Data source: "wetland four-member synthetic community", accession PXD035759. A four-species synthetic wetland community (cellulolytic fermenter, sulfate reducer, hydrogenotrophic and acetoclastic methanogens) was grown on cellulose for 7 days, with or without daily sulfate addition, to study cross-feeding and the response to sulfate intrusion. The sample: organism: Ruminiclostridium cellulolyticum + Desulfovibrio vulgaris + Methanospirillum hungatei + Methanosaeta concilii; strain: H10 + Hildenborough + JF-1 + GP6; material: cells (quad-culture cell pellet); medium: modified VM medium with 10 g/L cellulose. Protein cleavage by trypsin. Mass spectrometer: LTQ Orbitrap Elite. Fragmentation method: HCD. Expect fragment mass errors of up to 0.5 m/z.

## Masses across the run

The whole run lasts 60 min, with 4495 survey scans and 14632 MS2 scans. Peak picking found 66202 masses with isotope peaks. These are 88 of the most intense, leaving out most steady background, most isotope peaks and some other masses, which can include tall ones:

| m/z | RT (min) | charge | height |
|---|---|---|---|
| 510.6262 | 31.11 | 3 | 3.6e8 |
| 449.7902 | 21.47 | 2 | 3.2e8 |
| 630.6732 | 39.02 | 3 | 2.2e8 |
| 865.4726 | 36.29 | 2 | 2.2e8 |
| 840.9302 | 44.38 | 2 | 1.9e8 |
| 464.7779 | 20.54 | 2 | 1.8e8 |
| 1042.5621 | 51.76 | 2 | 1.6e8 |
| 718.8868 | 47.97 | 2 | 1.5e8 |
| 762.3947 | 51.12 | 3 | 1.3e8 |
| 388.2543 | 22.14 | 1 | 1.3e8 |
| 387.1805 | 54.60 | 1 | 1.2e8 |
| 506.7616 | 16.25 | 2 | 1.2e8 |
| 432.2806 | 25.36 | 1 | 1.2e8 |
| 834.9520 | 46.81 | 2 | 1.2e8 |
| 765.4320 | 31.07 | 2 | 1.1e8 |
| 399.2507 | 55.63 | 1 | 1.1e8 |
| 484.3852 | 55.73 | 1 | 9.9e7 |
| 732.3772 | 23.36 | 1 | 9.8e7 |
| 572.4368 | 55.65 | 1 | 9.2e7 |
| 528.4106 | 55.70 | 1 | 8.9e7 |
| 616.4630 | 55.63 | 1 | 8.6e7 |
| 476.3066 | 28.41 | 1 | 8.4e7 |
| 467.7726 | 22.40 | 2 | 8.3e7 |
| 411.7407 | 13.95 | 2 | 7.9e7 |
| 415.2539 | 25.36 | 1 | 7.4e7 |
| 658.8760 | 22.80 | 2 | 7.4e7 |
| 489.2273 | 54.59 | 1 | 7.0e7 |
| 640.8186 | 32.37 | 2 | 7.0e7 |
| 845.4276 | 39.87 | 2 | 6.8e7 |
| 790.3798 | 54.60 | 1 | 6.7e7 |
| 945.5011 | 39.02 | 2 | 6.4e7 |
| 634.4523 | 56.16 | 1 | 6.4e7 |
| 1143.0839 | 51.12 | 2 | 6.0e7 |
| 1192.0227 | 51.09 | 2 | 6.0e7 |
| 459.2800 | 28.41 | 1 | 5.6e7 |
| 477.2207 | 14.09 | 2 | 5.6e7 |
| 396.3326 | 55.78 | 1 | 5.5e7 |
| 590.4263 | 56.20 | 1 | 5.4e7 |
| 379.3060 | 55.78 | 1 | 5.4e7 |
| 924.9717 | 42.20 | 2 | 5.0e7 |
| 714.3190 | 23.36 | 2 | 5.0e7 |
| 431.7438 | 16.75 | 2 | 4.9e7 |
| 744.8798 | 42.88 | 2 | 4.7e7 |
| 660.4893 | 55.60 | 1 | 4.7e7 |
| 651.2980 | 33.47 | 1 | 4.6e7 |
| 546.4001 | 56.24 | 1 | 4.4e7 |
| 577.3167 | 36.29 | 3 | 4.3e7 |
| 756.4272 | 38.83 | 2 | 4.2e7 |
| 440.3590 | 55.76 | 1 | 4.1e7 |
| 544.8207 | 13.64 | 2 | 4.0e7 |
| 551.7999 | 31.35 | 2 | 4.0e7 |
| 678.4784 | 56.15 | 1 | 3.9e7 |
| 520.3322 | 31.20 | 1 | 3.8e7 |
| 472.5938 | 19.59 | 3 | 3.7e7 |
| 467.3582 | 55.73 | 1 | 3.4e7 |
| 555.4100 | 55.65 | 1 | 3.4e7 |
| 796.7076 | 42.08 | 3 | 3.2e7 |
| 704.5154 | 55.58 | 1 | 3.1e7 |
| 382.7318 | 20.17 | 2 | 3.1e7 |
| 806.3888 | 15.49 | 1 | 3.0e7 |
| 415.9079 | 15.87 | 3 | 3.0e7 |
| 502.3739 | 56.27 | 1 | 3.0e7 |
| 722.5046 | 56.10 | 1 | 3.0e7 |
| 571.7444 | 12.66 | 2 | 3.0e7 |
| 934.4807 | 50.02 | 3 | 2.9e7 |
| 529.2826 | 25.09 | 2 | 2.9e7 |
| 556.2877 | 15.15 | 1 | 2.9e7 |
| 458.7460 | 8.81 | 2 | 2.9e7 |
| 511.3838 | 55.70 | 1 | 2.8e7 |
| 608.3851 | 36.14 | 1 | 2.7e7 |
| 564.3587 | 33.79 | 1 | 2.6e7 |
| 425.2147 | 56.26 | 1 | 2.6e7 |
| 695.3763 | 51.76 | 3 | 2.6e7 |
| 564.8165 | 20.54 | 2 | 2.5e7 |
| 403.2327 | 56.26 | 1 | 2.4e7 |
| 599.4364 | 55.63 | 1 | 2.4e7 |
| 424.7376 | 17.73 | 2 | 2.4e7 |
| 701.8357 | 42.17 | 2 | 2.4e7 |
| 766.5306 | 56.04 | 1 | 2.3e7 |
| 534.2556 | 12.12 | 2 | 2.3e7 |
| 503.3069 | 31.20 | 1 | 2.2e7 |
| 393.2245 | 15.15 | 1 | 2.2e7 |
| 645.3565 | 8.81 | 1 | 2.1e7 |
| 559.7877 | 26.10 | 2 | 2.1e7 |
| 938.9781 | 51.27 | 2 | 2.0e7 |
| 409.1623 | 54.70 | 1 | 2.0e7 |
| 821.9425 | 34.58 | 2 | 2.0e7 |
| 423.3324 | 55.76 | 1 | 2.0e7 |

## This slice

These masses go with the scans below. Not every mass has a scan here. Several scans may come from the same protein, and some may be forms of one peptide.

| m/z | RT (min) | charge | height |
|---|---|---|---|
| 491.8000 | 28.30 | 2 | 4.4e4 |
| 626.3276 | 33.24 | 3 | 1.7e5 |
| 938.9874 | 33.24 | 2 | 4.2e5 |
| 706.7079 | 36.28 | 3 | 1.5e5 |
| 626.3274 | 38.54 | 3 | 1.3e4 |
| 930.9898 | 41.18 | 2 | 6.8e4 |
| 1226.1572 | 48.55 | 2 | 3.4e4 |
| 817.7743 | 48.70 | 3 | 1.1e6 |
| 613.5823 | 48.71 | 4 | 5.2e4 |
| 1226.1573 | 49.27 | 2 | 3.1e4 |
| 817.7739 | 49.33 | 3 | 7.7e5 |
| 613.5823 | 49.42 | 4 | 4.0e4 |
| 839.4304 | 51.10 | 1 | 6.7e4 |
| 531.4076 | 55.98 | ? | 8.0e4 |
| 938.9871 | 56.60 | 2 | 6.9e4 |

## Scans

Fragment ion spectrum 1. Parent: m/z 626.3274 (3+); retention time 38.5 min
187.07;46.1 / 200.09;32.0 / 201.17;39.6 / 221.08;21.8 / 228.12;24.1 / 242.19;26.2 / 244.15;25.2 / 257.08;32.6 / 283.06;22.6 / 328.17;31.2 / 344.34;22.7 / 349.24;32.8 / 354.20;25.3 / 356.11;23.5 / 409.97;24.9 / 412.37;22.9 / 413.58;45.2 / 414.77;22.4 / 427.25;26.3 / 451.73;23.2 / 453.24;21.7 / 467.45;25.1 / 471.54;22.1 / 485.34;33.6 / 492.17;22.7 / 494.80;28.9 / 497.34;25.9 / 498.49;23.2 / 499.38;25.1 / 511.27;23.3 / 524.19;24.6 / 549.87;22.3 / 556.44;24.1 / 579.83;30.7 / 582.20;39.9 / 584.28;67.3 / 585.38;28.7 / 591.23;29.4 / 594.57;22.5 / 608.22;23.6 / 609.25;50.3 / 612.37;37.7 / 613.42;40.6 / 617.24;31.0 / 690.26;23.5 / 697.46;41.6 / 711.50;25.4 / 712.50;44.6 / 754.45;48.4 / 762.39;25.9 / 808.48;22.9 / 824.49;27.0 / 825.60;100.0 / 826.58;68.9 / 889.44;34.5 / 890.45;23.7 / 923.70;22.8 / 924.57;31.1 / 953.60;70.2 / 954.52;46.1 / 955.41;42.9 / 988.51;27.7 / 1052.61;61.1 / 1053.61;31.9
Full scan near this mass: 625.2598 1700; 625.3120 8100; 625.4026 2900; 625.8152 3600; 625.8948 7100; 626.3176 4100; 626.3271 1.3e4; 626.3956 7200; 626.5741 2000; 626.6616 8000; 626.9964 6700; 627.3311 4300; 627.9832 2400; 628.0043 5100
Top candidate: LSGGVAVIQVGAATETEM[+15.9949]K, 99%
Source protein: Chaperonin GroEL (groEL, B8I5W0)
Marked peaks:
825.60: b9 or y7
953.60: y9
584.28: b7
1052.61: y10 or b12
754.45: y6
954.52: y9 iso1
413.58: b9²⁺
201.17: b2
485.34: b6
924.57: b10
591.23: y11²⁺
585.38: b7 iso1
524.19: y4
556.44: a7
808.48: y7-NH3 or b9-NH3

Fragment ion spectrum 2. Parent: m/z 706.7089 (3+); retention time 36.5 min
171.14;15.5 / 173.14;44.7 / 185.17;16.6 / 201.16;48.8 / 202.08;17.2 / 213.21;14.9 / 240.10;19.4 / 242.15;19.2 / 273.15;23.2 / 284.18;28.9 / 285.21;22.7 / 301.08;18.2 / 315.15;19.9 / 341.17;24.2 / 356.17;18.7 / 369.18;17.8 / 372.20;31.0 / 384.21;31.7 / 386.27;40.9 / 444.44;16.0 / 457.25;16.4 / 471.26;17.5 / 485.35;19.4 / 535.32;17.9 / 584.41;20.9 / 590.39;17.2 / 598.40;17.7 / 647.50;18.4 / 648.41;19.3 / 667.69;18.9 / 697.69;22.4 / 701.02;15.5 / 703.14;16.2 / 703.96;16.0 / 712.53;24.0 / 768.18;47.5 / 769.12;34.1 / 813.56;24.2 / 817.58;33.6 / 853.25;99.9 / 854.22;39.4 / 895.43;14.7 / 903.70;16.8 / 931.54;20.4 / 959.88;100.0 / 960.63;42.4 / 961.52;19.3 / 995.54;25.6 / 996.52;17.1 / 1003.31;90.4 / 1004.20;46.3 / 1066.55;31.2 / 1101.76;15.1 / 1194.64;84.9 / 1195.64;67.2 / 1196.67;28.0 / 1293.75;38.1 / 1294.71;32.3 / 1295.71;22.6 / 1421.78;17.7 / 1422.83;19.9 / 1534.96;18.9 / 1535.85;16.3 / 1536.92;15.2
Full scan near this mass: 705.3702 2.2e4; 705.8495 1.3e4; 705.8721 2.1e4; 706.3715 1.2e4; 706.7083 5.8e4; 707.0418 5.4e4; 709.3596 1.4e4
Compared with scan 1, the neutral mass is about 241.14 Da heavier. Recurring here: scan 1's b2, b6 and b7. Moved by the same mass: that scan's y6 to 995.54 (y8 here), y9 to 1194.64 (y11 here).
Top candidate: LSGGVAVIQVGAATETEMKEK, 99%
Source protein: Chaperonin GroEL (groEL, B8I5W0)
Marked peaks:
959.88: y19²⁺
853.25: y16²⁺
1003.31: y20²⁺
1194.64: y11
1195.64: y11 iso1
201.16: b2
768.18: y14²⁺
173.14: a2
386.27: y3-H2O or a5
1293.75: y12
817.58: y15²⁺
1294.71: y12 iso1
1066.55: y9
995.54: y8
584.41: b7
315.15: b4
240.10: b3-H2O
485.35: b6
1534.96: y14
647.50: y12²⁺
535.32: y4
1421.78: y13
996.52: y8 iso1
1535.85: y14 iso1
701.02: precursor-H2O³⁺

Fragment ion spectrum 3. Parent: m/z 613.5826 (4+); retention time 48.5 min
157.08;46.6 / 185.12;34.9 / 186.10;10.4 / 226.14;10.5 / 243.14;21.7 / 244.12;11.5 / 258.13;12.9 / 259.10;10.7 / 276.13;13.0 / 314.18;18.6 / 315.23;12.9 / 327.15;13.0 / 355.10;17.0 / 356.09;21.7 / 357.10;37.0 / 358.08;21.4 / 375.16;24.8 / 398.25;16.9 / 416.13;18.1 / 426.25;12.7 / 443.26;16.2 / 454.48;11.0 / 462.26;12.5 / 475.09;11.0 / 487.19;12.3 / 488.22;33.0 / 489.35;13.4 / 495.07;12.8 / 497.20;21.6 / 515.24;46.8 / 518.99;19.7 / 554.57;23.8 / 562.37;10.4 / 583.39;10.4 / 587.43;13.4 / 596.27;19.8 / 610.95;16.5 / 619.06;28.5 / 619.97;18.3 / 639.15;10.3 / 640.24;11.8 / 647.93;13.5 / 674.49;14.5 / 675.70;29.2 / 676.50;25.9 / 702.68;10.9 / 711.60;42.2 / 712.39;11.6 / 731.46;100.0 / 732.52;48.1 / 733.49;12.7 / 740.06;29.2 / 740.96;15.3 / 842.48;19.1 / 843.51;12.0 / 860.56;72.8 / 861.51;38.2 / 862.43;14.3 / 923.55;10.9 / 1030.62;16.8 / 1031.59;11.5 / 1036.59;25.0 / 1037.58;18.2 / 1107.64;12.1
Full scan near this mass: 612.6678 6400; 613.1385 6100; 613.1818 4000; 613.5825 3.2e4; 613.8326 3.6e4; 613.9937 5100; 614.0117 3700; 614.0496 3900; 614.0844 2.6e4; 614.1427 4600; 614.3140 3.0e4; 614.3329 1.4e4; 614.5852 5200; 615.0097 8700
Top candidate: ALEEPVRQIAENAGLEGSVIVEK, 99%
Source protein: Chaperonin GroEL (groEL, B8I5W0)
Marked peaks:
731.46: y7
860.56: y8
732.52: y7 iso1
157.08: a2
711.60: b13²⁺
861.51: y8 iso1
185.12: b2
488.22: y4
740.06: b14²⁺
619.06: b11²⁺
1036.59: b9
375.16: y3
554.57: b10²⁺
518.99: b9²⁺
842.48: y8-H2O
314.18: b3
1037.58: b9 iso1
398.25: b7²⁺
1030.62: y10
443.26: b4
674.49: y6
489.35: y4 iso1
587.43: y5
276.13: y2
258.13: y2-H2O
462.26: b8²⁺
1107.64: b10
843.51: y8-H2O iso1
1031.59: y10 iso1
923.55: b8

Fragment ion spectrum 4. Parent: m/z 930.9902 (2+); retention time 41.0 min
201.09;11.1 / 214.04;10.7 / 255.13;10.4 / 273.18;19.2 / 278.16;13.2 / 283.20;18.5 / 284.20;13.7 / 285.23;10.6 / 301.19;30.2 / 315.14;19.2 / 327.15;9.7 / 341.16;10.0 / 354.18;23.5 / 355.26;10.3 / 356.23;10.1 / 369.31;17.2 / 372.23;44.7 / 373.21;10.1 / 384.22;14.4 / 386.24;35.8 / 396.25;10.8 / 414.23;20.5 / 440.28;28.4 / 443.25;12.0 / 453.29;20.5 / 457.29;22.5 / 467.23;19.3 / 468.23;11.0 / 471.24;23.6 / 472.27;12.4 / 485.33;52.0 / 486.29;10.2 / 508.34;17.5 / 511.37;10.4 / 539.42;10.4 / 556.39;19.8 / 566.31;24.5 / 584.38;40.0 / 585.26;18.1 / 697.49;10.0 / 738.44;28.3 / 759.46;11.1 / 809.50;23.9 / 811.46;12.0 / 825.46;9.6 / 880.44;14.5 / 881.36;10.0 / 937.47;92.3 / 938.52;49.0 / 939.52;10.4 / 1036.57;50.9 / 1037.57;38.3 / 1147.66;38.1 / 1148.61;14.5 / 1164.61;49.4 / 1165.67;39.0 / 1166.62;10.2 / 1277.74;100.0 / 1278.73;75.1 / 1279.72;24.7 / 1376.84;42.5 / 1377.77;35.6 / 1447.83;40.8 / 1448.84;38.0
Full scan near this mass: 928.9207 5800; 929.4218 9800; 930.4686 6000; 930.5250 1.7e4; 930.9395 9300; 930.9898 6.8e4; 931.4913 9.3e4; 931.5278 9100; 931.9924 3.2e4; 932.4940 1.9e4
Against scan 1, this peptide measures about 15.99 Da lighter. Shared peaks include that scan's b2, b6 and b7. Shifted by that mass: scan 1's y4 to 508.34, y6 to 738.44, y9 to 937.47.
Top candidate: LSGGVAVIQVGAATETEMK, 99%
Source protein: Chaperonin GroEL (groEL, B8I5W0)
Marked peaks:
1277.74: y12
937.47: y9
1278.73: y12 iso1
485.33: b6
1036.57: y10
1164.61: y11
938.52: y9 iso1
1376.84: y13
1447.83: y14
584.38: b7
1165.67: y11 iso1
1037.57: y10 iso1
1448.84: y14 iso1
1377.77: y13 iso1
738.44: y6
566.31: b7-H2O
809.50: y7
457.29: a6
414.23: b5
556.39: a7
467.23: b6-H2O
315.14: b4
585.26: b7 iso1
508.34: y4
880.44: y8
278.16: y2
201.09: b2
396.25: b5-H2O
486.29: b6 iso1
697.49: b8
881.36: y8 iso1
825.46: b9

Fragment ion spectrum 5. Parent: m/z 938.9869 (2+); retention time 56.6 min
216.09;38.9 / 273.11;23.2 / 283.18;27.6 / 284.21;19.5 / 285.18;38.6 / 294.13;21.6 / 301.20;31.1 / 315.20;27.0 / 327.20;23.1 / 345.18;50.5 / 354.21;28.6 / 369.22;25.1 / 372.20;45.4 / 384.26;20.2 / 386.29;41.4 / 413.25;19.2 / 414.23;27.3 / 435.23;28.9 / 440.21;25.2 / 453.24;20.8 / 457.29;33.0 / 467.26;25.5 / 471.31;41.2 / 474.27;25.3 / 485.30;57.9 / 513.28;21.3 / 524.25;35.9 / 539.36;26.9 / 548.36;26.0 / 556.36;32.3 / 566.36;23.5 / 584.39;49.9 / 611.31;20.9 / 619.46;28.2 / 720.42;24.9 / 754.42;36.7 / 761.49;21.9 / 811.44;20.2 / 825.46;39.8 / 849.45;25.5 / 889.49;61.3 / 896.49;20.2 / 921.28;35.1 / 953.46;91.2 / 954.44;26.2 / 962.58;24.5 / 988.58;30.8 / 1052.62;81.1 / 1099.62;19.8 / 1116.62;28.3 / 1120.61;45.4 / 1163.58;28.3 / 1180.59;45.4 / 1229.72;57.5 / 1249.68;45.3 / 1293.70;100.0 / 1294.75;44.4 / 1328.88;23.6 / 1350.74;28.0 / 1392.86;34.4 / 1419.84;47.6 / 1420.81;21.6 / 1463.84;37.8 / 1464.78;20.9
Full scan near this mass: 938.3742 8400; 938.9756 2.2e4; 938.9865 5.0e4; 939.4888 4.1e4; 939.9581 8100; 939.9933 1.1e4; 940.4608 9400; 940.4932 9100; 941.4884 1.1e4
Same neutral mass as scan 1, in a different charge state, but 18 min later. Shared peaks include that scan's b6, b7, y4, y6 and y9.
Top candidate: LSGGVAVIQVGAATETEM[+15.9949]K, 99%
Source protein: Chaperonin GroEL (groEL, B8I5W0)
Marked peaks:
1293.70: y12
953.46: y9
1052.62: y10 or b12
485.30: b6
584.39: b7
1180.59: y11
1294.75: y12 iso1
386.29: a5
825.46: y7
1463.84: y14
754.42: y6
524.25: y4
1392.86: y13
457.29: a6
556.36: a7
1163.58: y11-NH3
414.23: b5
315.20: b4
954.44: y9 iso1
467.26: b6-H2O
566.36: b7-H2O
294.13: y2
1464.78: y14 iso1
896.49: y8

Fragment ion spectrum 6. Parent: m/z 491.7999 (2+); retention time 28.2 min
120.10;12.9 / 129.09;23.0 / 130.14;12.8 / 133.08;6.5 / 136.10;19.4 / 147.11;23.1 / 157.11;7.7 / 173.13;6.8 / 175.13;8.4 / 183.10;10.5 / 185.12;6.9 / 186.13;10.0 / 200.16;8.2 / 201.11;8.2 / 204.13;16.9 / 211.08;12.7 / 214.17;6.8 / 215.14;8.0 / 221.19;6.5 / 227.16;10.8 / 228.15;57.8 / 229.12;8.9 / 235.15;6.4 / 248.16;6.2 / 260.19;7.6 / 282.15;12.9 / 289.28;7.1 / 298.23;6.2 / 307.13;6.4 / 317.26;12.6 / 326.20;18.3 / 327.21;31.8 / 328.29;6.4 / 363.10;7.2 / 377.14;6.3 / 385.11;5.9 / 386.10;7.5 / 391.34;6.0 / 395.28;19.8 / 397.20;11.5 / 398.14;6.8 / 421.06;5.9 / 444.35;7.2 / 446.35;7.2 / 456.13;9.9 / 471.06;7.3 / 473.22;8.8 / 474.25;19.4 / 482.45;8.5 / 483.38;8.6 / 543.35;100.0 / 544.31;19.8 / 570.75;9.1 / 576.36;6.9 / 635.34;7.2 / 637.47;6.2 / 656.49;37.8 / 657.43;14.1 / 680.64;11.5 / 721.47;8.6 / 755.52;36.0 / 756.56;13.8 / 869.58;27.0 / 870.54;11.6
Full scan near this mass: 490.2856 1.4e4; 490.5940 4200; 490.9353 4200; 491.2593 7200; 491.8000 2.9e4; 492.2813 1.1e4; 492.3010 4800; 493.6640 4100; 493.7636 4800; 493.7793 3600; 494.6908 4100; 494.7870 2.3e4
Top candidate: INVIPEVAK, 99%
Source protein: Chaperonin GroEL (groEL, B8I5W0)
Marked peaks:
543.35: y5
228.15: b2
656.49: y6
755.52: y7
327.21: b3
869.58: y8
147.11: y1
129.09: y1-H2O
544.31: y5 iso1
657.43: y6 iso1
756.56: y7 iso1
211.08: b2-NH3
317.26: y3
870.54: y8 iso1
200.16: a2 or y2-H2O
446.35: y4

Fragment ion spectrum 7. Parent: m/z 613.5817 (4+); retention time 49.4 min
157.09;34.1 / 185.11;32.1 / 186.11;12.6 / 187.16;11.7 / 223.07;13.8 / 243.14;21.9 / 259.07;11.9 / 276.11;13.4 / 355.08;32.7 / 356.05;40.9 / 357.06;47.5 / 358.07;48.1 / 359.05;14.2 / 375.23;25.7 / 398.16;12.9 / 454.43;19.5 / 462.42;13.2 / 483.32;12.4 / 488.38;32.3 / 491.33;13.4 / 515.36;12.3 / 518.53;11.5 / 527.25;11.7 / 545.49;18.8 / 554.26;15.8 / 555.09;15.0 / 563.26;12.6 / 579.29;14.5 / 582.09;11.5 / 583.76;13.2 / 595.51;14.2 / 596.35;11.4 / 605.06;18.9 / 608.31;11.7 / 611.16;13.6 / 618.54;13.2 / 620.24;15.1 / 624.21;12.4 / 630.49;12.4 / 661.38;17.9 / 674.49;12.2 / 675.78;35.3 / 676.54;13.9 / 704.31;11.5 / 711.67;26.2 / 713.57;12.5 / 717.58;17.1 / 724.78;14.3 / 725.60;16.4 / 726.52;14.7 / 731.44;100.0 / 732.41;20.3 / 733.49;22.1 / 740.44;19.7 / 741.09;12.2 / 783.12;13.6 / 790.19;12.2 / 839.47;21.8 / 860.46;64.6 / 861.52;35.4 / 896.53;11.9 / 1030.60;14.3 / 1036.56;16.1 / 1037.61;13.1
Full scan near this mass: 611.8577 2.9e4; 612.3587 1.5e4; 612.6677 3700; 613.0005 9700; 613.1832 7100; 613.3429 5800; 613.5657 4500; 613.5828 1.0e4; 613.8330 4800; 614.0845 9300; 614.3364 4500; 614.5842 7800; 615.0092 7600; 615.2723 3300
The same precursor as scan 3. Shared peaks include scan 3's b13²⁺, y2, y3, y4, y6, y7, y8 and y10.
Top candidate: ALEEPVRQIAENAGLEGSVIVEK, 99%
Source protein: Chaperonin GroEL (groEL, B8I5W0)
Marked peaks:
731.44: y7
860.46: y8
861.52: y8 iso1
675.78: b12²⁺
157.09: a2
488.38: y4
185.11: b2
711.67: b13²⁺
375.23: y3
732.41: y7 iso1
1036.56: b9
554.26: b10²⁺
1030.60: y10
276.11: y2
462.42: b8²⁺
1037.61: b9 iso1
674.49: y6
608.31: y12²⁺

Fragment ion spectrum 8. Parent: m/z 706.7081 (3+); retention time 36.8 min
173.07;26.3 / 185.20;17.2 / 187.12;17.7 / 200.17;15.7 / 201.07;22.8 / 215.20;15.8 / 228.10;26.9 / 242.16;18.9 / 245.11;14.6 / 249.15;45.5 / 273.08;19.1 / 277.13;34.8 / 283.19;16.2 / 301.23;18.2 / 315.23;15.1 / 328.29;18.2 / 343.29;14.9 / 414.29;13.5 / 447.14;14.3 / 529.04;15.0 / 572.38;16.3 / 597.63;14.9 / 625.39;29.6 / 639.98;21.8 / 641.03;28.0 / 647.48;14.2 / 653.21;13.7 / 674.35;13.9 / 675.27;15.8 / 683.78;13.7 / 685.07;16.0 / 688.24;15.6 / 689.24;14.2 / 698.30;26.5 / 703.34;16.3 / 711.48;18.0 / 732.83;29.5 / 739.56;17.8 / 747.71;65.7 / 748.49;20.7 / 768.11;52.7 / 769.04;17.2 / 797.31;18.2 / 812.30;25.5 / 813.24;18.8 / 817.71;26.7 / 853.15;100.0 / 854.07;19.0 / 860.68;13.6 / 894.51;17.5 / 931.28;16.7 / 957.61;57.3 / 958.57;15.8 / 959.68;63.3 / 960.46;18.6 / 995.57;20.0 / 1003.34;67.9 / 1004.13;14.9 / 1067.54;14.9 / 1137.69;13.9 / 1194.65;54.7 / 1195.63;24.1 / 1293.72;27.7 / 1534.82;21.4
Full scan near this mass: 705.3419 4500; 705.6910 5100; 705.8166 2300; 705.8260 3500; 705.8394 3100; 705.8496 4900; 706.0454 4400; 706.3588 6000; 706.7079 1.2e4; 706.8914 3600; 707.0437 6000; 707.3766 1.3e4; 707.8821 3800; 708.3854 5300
Same precursor as scan 2 and at about the same time. The peaks in common include that scan's y12, y12²⁺, y14, y14²⁺, y15²⁺, y16²⁺, y19²⁺ and y20²⁺.
Top candidate: LSGGVAVIQVGAATETEMKEK, 99%
Source protein: Chaperonin GroEL (groEL, B8I5W0)
Marked peaks:
853.15: y16²⁺
1003.34: y20²⁺
959.68: y19²⁺
1194.65: y11
768.11: y14²⁺
1293.72: y12
817.71: y15²⁺
1195.63: y11 iso1
201.07: b2
1534.82: y14
995.57: y8
711.48: y13²⁺
894.51: y7
931.28: y18²⁺
315.23: b4
647.48: y12²⁺
1137.69: y10
414.29: b5

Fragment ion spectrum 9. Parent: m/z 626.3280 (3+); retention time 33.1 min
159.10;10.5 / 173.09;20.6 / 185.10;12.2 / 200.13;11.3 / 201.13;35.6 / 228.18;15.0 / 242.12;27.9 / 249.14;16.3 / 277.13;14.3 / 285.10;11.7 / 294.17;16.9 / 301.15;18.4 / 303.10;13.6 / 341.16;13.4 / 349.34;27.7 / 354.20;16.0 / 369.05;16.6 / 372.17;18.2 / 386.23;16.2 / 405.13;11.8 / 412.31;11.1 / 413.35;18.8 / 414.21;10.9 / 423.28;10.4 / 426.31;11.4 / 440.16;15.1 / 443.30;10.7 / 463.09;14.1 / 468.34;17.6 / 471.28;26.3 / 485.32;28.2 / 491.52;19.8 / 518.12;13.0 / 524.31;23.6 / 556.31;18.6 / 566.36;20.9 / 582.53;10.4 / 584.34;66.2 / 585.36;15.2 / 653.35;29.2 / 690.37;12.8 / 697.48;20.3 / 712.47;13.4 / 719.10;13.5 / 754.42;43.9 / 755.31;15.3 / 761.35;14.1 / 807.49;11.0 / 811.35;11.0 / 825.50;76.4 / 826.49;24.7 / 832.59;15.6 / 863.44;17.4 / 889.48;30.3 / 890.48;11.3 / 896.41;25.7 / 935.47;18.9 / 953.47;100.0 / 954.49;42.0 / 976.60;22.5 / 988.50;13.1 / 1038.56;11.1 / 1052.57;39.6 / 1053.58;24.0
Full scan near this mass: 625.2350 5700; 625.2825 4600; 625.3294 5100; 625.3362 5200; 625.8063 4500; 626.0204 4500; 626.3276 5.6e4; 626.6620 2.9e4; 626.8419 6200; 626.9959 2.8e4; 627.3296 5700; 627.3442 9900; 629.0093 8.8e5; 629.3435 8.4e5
The same precursor as scan 1, but 5 min earlier. Recurring here: that scan's b2, b6, b7, y4, y6 and y9.
Top candidate: LSGGVAVIQVGAATETEM[+15.9949]K, 99%
Source protein: Chaperonin GroEL (groEL, B8I5W0)
Marked peaks:
953.47: y9
825.50: y7 or b9
584.34: b7
754.42: y6
954.49: y9 iso1
1052.57: y10
201.13: b2
653.35: y5
485.32: b6
896.41: y8
1053.58: y10 iso1
524.31: y4
566.36: b7-H2O
173.09: a2
697.48: b8
491.52: b11²⁺
413.35: b9²⁺ or y7²⁺
294.17: y2
755.31: y6 iso1
585.36: b7 iso1
277.13: y2-NH3
463.09: b10²⁺
719.10: b16-H2O²⁺
807.49: b9-H2O or y7-H2O
423.28: y3

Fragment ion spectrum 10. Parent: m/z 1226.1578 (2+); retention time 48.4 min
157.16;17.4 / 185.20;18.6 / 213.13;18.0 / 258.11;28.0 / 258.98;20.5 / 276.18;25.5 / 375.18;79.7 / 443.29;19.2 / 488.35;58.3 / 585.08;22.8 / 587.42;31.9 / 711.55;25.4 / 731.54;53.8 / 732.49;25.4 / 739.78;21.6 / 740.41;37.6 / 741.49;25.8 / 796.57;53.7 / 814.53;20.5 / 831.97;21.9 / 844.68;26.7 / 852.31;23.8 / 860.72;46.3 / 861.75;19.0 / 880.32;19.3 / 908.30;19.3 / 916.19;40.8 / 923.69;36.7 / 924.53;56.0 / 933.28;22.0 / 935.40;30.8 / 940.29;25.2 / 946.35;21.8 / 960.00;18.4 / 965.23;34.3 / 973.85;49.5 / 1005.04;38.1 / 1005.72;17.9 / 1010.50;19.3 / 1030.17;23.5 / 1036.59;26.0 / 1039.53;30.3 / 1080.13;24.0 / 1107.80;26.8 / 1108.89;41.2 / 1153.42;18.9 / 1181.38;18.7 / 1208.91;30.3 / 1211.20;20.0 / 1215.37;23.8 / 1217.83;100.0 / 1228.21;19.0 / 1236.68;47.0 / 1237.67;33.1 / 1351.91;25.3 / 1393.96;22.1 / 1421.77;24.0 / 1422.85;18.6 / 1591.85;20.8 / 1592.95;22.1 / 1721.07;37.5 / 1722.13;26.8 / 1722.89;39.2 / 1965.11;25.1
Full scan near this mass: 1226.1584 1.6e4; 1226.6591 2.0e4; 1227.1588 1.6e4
The same neutral mass as scan 3, at another charge and at about the same time. Recurring here: that scan's b10, b13²⁺, y2, y3, y4, y5, y7 and y8.
Top candidate: ALEEPVRQIAENAGLEGSVIVEK, 99%
Source protein: Chaperonin GroEL (groEL, B8I5W0)
Marked peaks:
375.18: y3
488.35: y4
731.54: y7
796.57: b15²⁺
973.85: y9
1236.68: b11
860.72: y8
1005.04: y19²⁺
1721.07: b16
923.69: b8
1237.67: b11 iso1
587.42: y5
1039.53: b20²⁺
1722.13: b16 iso1
1107.80: b10
1036.59: b9
276.18: y2
711.55: b13²⁺
732.49: y7 iso1
1421.77: b13
1393.96: a13
1592.95: b15 iso1
933.28: b18²⁺
1591.85: b15
443.29: b4
861.75: y8 iso1
1153.42: b22²⁺
185.20: b2
1422.85: b13 iso1
157.16: a2

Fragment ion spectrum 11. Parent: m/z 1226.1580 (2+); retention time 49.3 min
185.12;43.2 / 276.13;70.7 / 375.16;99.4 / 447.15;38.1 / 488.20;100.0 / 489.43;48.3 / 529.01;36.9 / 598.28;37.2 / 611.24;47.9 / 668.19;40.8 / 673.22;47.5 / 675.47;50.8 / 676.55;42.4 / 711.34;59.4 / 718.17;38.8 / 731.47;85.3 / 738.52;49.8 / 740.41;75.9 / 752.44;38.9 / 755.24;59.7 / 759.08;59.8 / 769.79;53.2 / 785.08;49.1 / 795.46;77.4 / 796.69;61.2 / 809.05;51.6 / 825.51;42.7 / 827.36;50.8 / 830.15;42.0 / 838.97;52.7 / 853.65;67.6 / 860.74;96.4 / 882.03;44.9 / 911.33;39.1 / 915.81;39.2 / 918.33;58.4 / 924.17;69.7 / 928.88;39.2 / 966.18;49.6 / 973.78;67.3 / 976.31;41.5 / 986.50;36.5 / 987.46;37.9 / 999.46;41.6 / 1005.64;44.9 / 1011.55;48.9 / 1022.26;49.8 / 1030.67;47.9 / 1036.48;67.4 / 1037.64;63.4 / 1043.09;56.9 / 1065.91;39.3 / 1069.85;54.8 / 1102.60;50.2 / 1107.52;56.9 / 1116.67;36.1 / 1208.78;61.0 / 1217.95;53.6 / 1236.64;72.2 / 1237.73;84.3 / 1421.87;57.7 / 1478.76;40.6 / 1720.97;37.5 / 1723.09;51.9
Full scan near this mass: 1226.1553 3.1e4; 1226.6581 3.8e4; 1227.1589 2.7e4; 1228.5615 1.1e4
The same neutral mass as scan 3, at another charge. Recurring here: that scan's b2, b9, b10, y2, y3, y4, y7 and y10.
Top candidate: ALEEPVRQIAENAGLEGSVIVEK, 99%
Source protein: Chaperonin GroEL (groEL, B8I5W0)
Marked peaks:
488.20: y4
375.16: y3
731.47: y7
795.46: b7
1236.64: b11
276.13: y2
1036.48: b9
1421.87: b13
1107.52: b10
1069.85: y20²⁺
1030.67: y10
185.12: b2
1478.76: b14
1720.97: b16

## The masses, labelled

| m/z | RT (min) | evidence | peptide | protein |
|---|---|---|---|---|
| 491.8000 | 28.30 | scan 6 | INVIPEVAK | groEL |
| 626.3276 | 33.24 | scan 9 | LSGGVAVIQVGAATETEM[+15.9949]K | groEL |
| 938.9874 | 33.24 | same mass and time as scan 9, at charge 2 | LSGGVAVIQVGAATETEM[+15.9949]K | groEL |
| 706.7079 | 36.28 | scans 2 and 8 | LSGGVAVIQVGAATETEMKEK | groEL |
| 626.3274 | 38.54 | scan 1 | LSGGVAVIQVGAATETEM[+15.9949]K | groEL |
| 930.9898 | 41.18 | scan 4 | LSGGVAVIQVGAATETEMK | groEL |
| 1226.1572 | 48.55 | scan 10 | ALEEPVRQIAENAGLEGSVIVEK | groEL |
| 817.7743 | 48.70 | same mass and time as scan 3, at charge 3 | ALEEPVRQIAENAGLEGSVIVEK | groEL |
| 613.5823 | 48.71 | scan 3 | ALEEPVRQIAENAGLEGSVIVEK | groEL |
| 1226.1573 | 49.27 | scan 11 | ALEEPVRQIAENAGLEGSVIVEK | groEL |
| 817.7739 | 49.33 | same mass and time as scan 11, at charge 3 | ALEEPVRQIAENAGLEGSVIVEK | groEL |
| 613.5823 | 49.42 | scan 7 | ALEEPVRQIAENAGLEGSVIVEK | groEL |
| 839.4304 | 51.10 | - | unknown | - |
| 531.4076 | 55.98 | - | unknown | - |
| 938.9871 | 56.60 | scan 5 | LSGGVAVIQVGAATETEM[+15.9949]K | groEL |

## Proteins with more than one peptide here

- Scans 1, 2, 3, 4, 5, 6, 7, 8, 9, 10 and 11: 4 peptides of Chaperonin GroEL (groEL, B8I5W0). These scans cover residues 370-390, 418-426 and 445-467 of its 543 residues.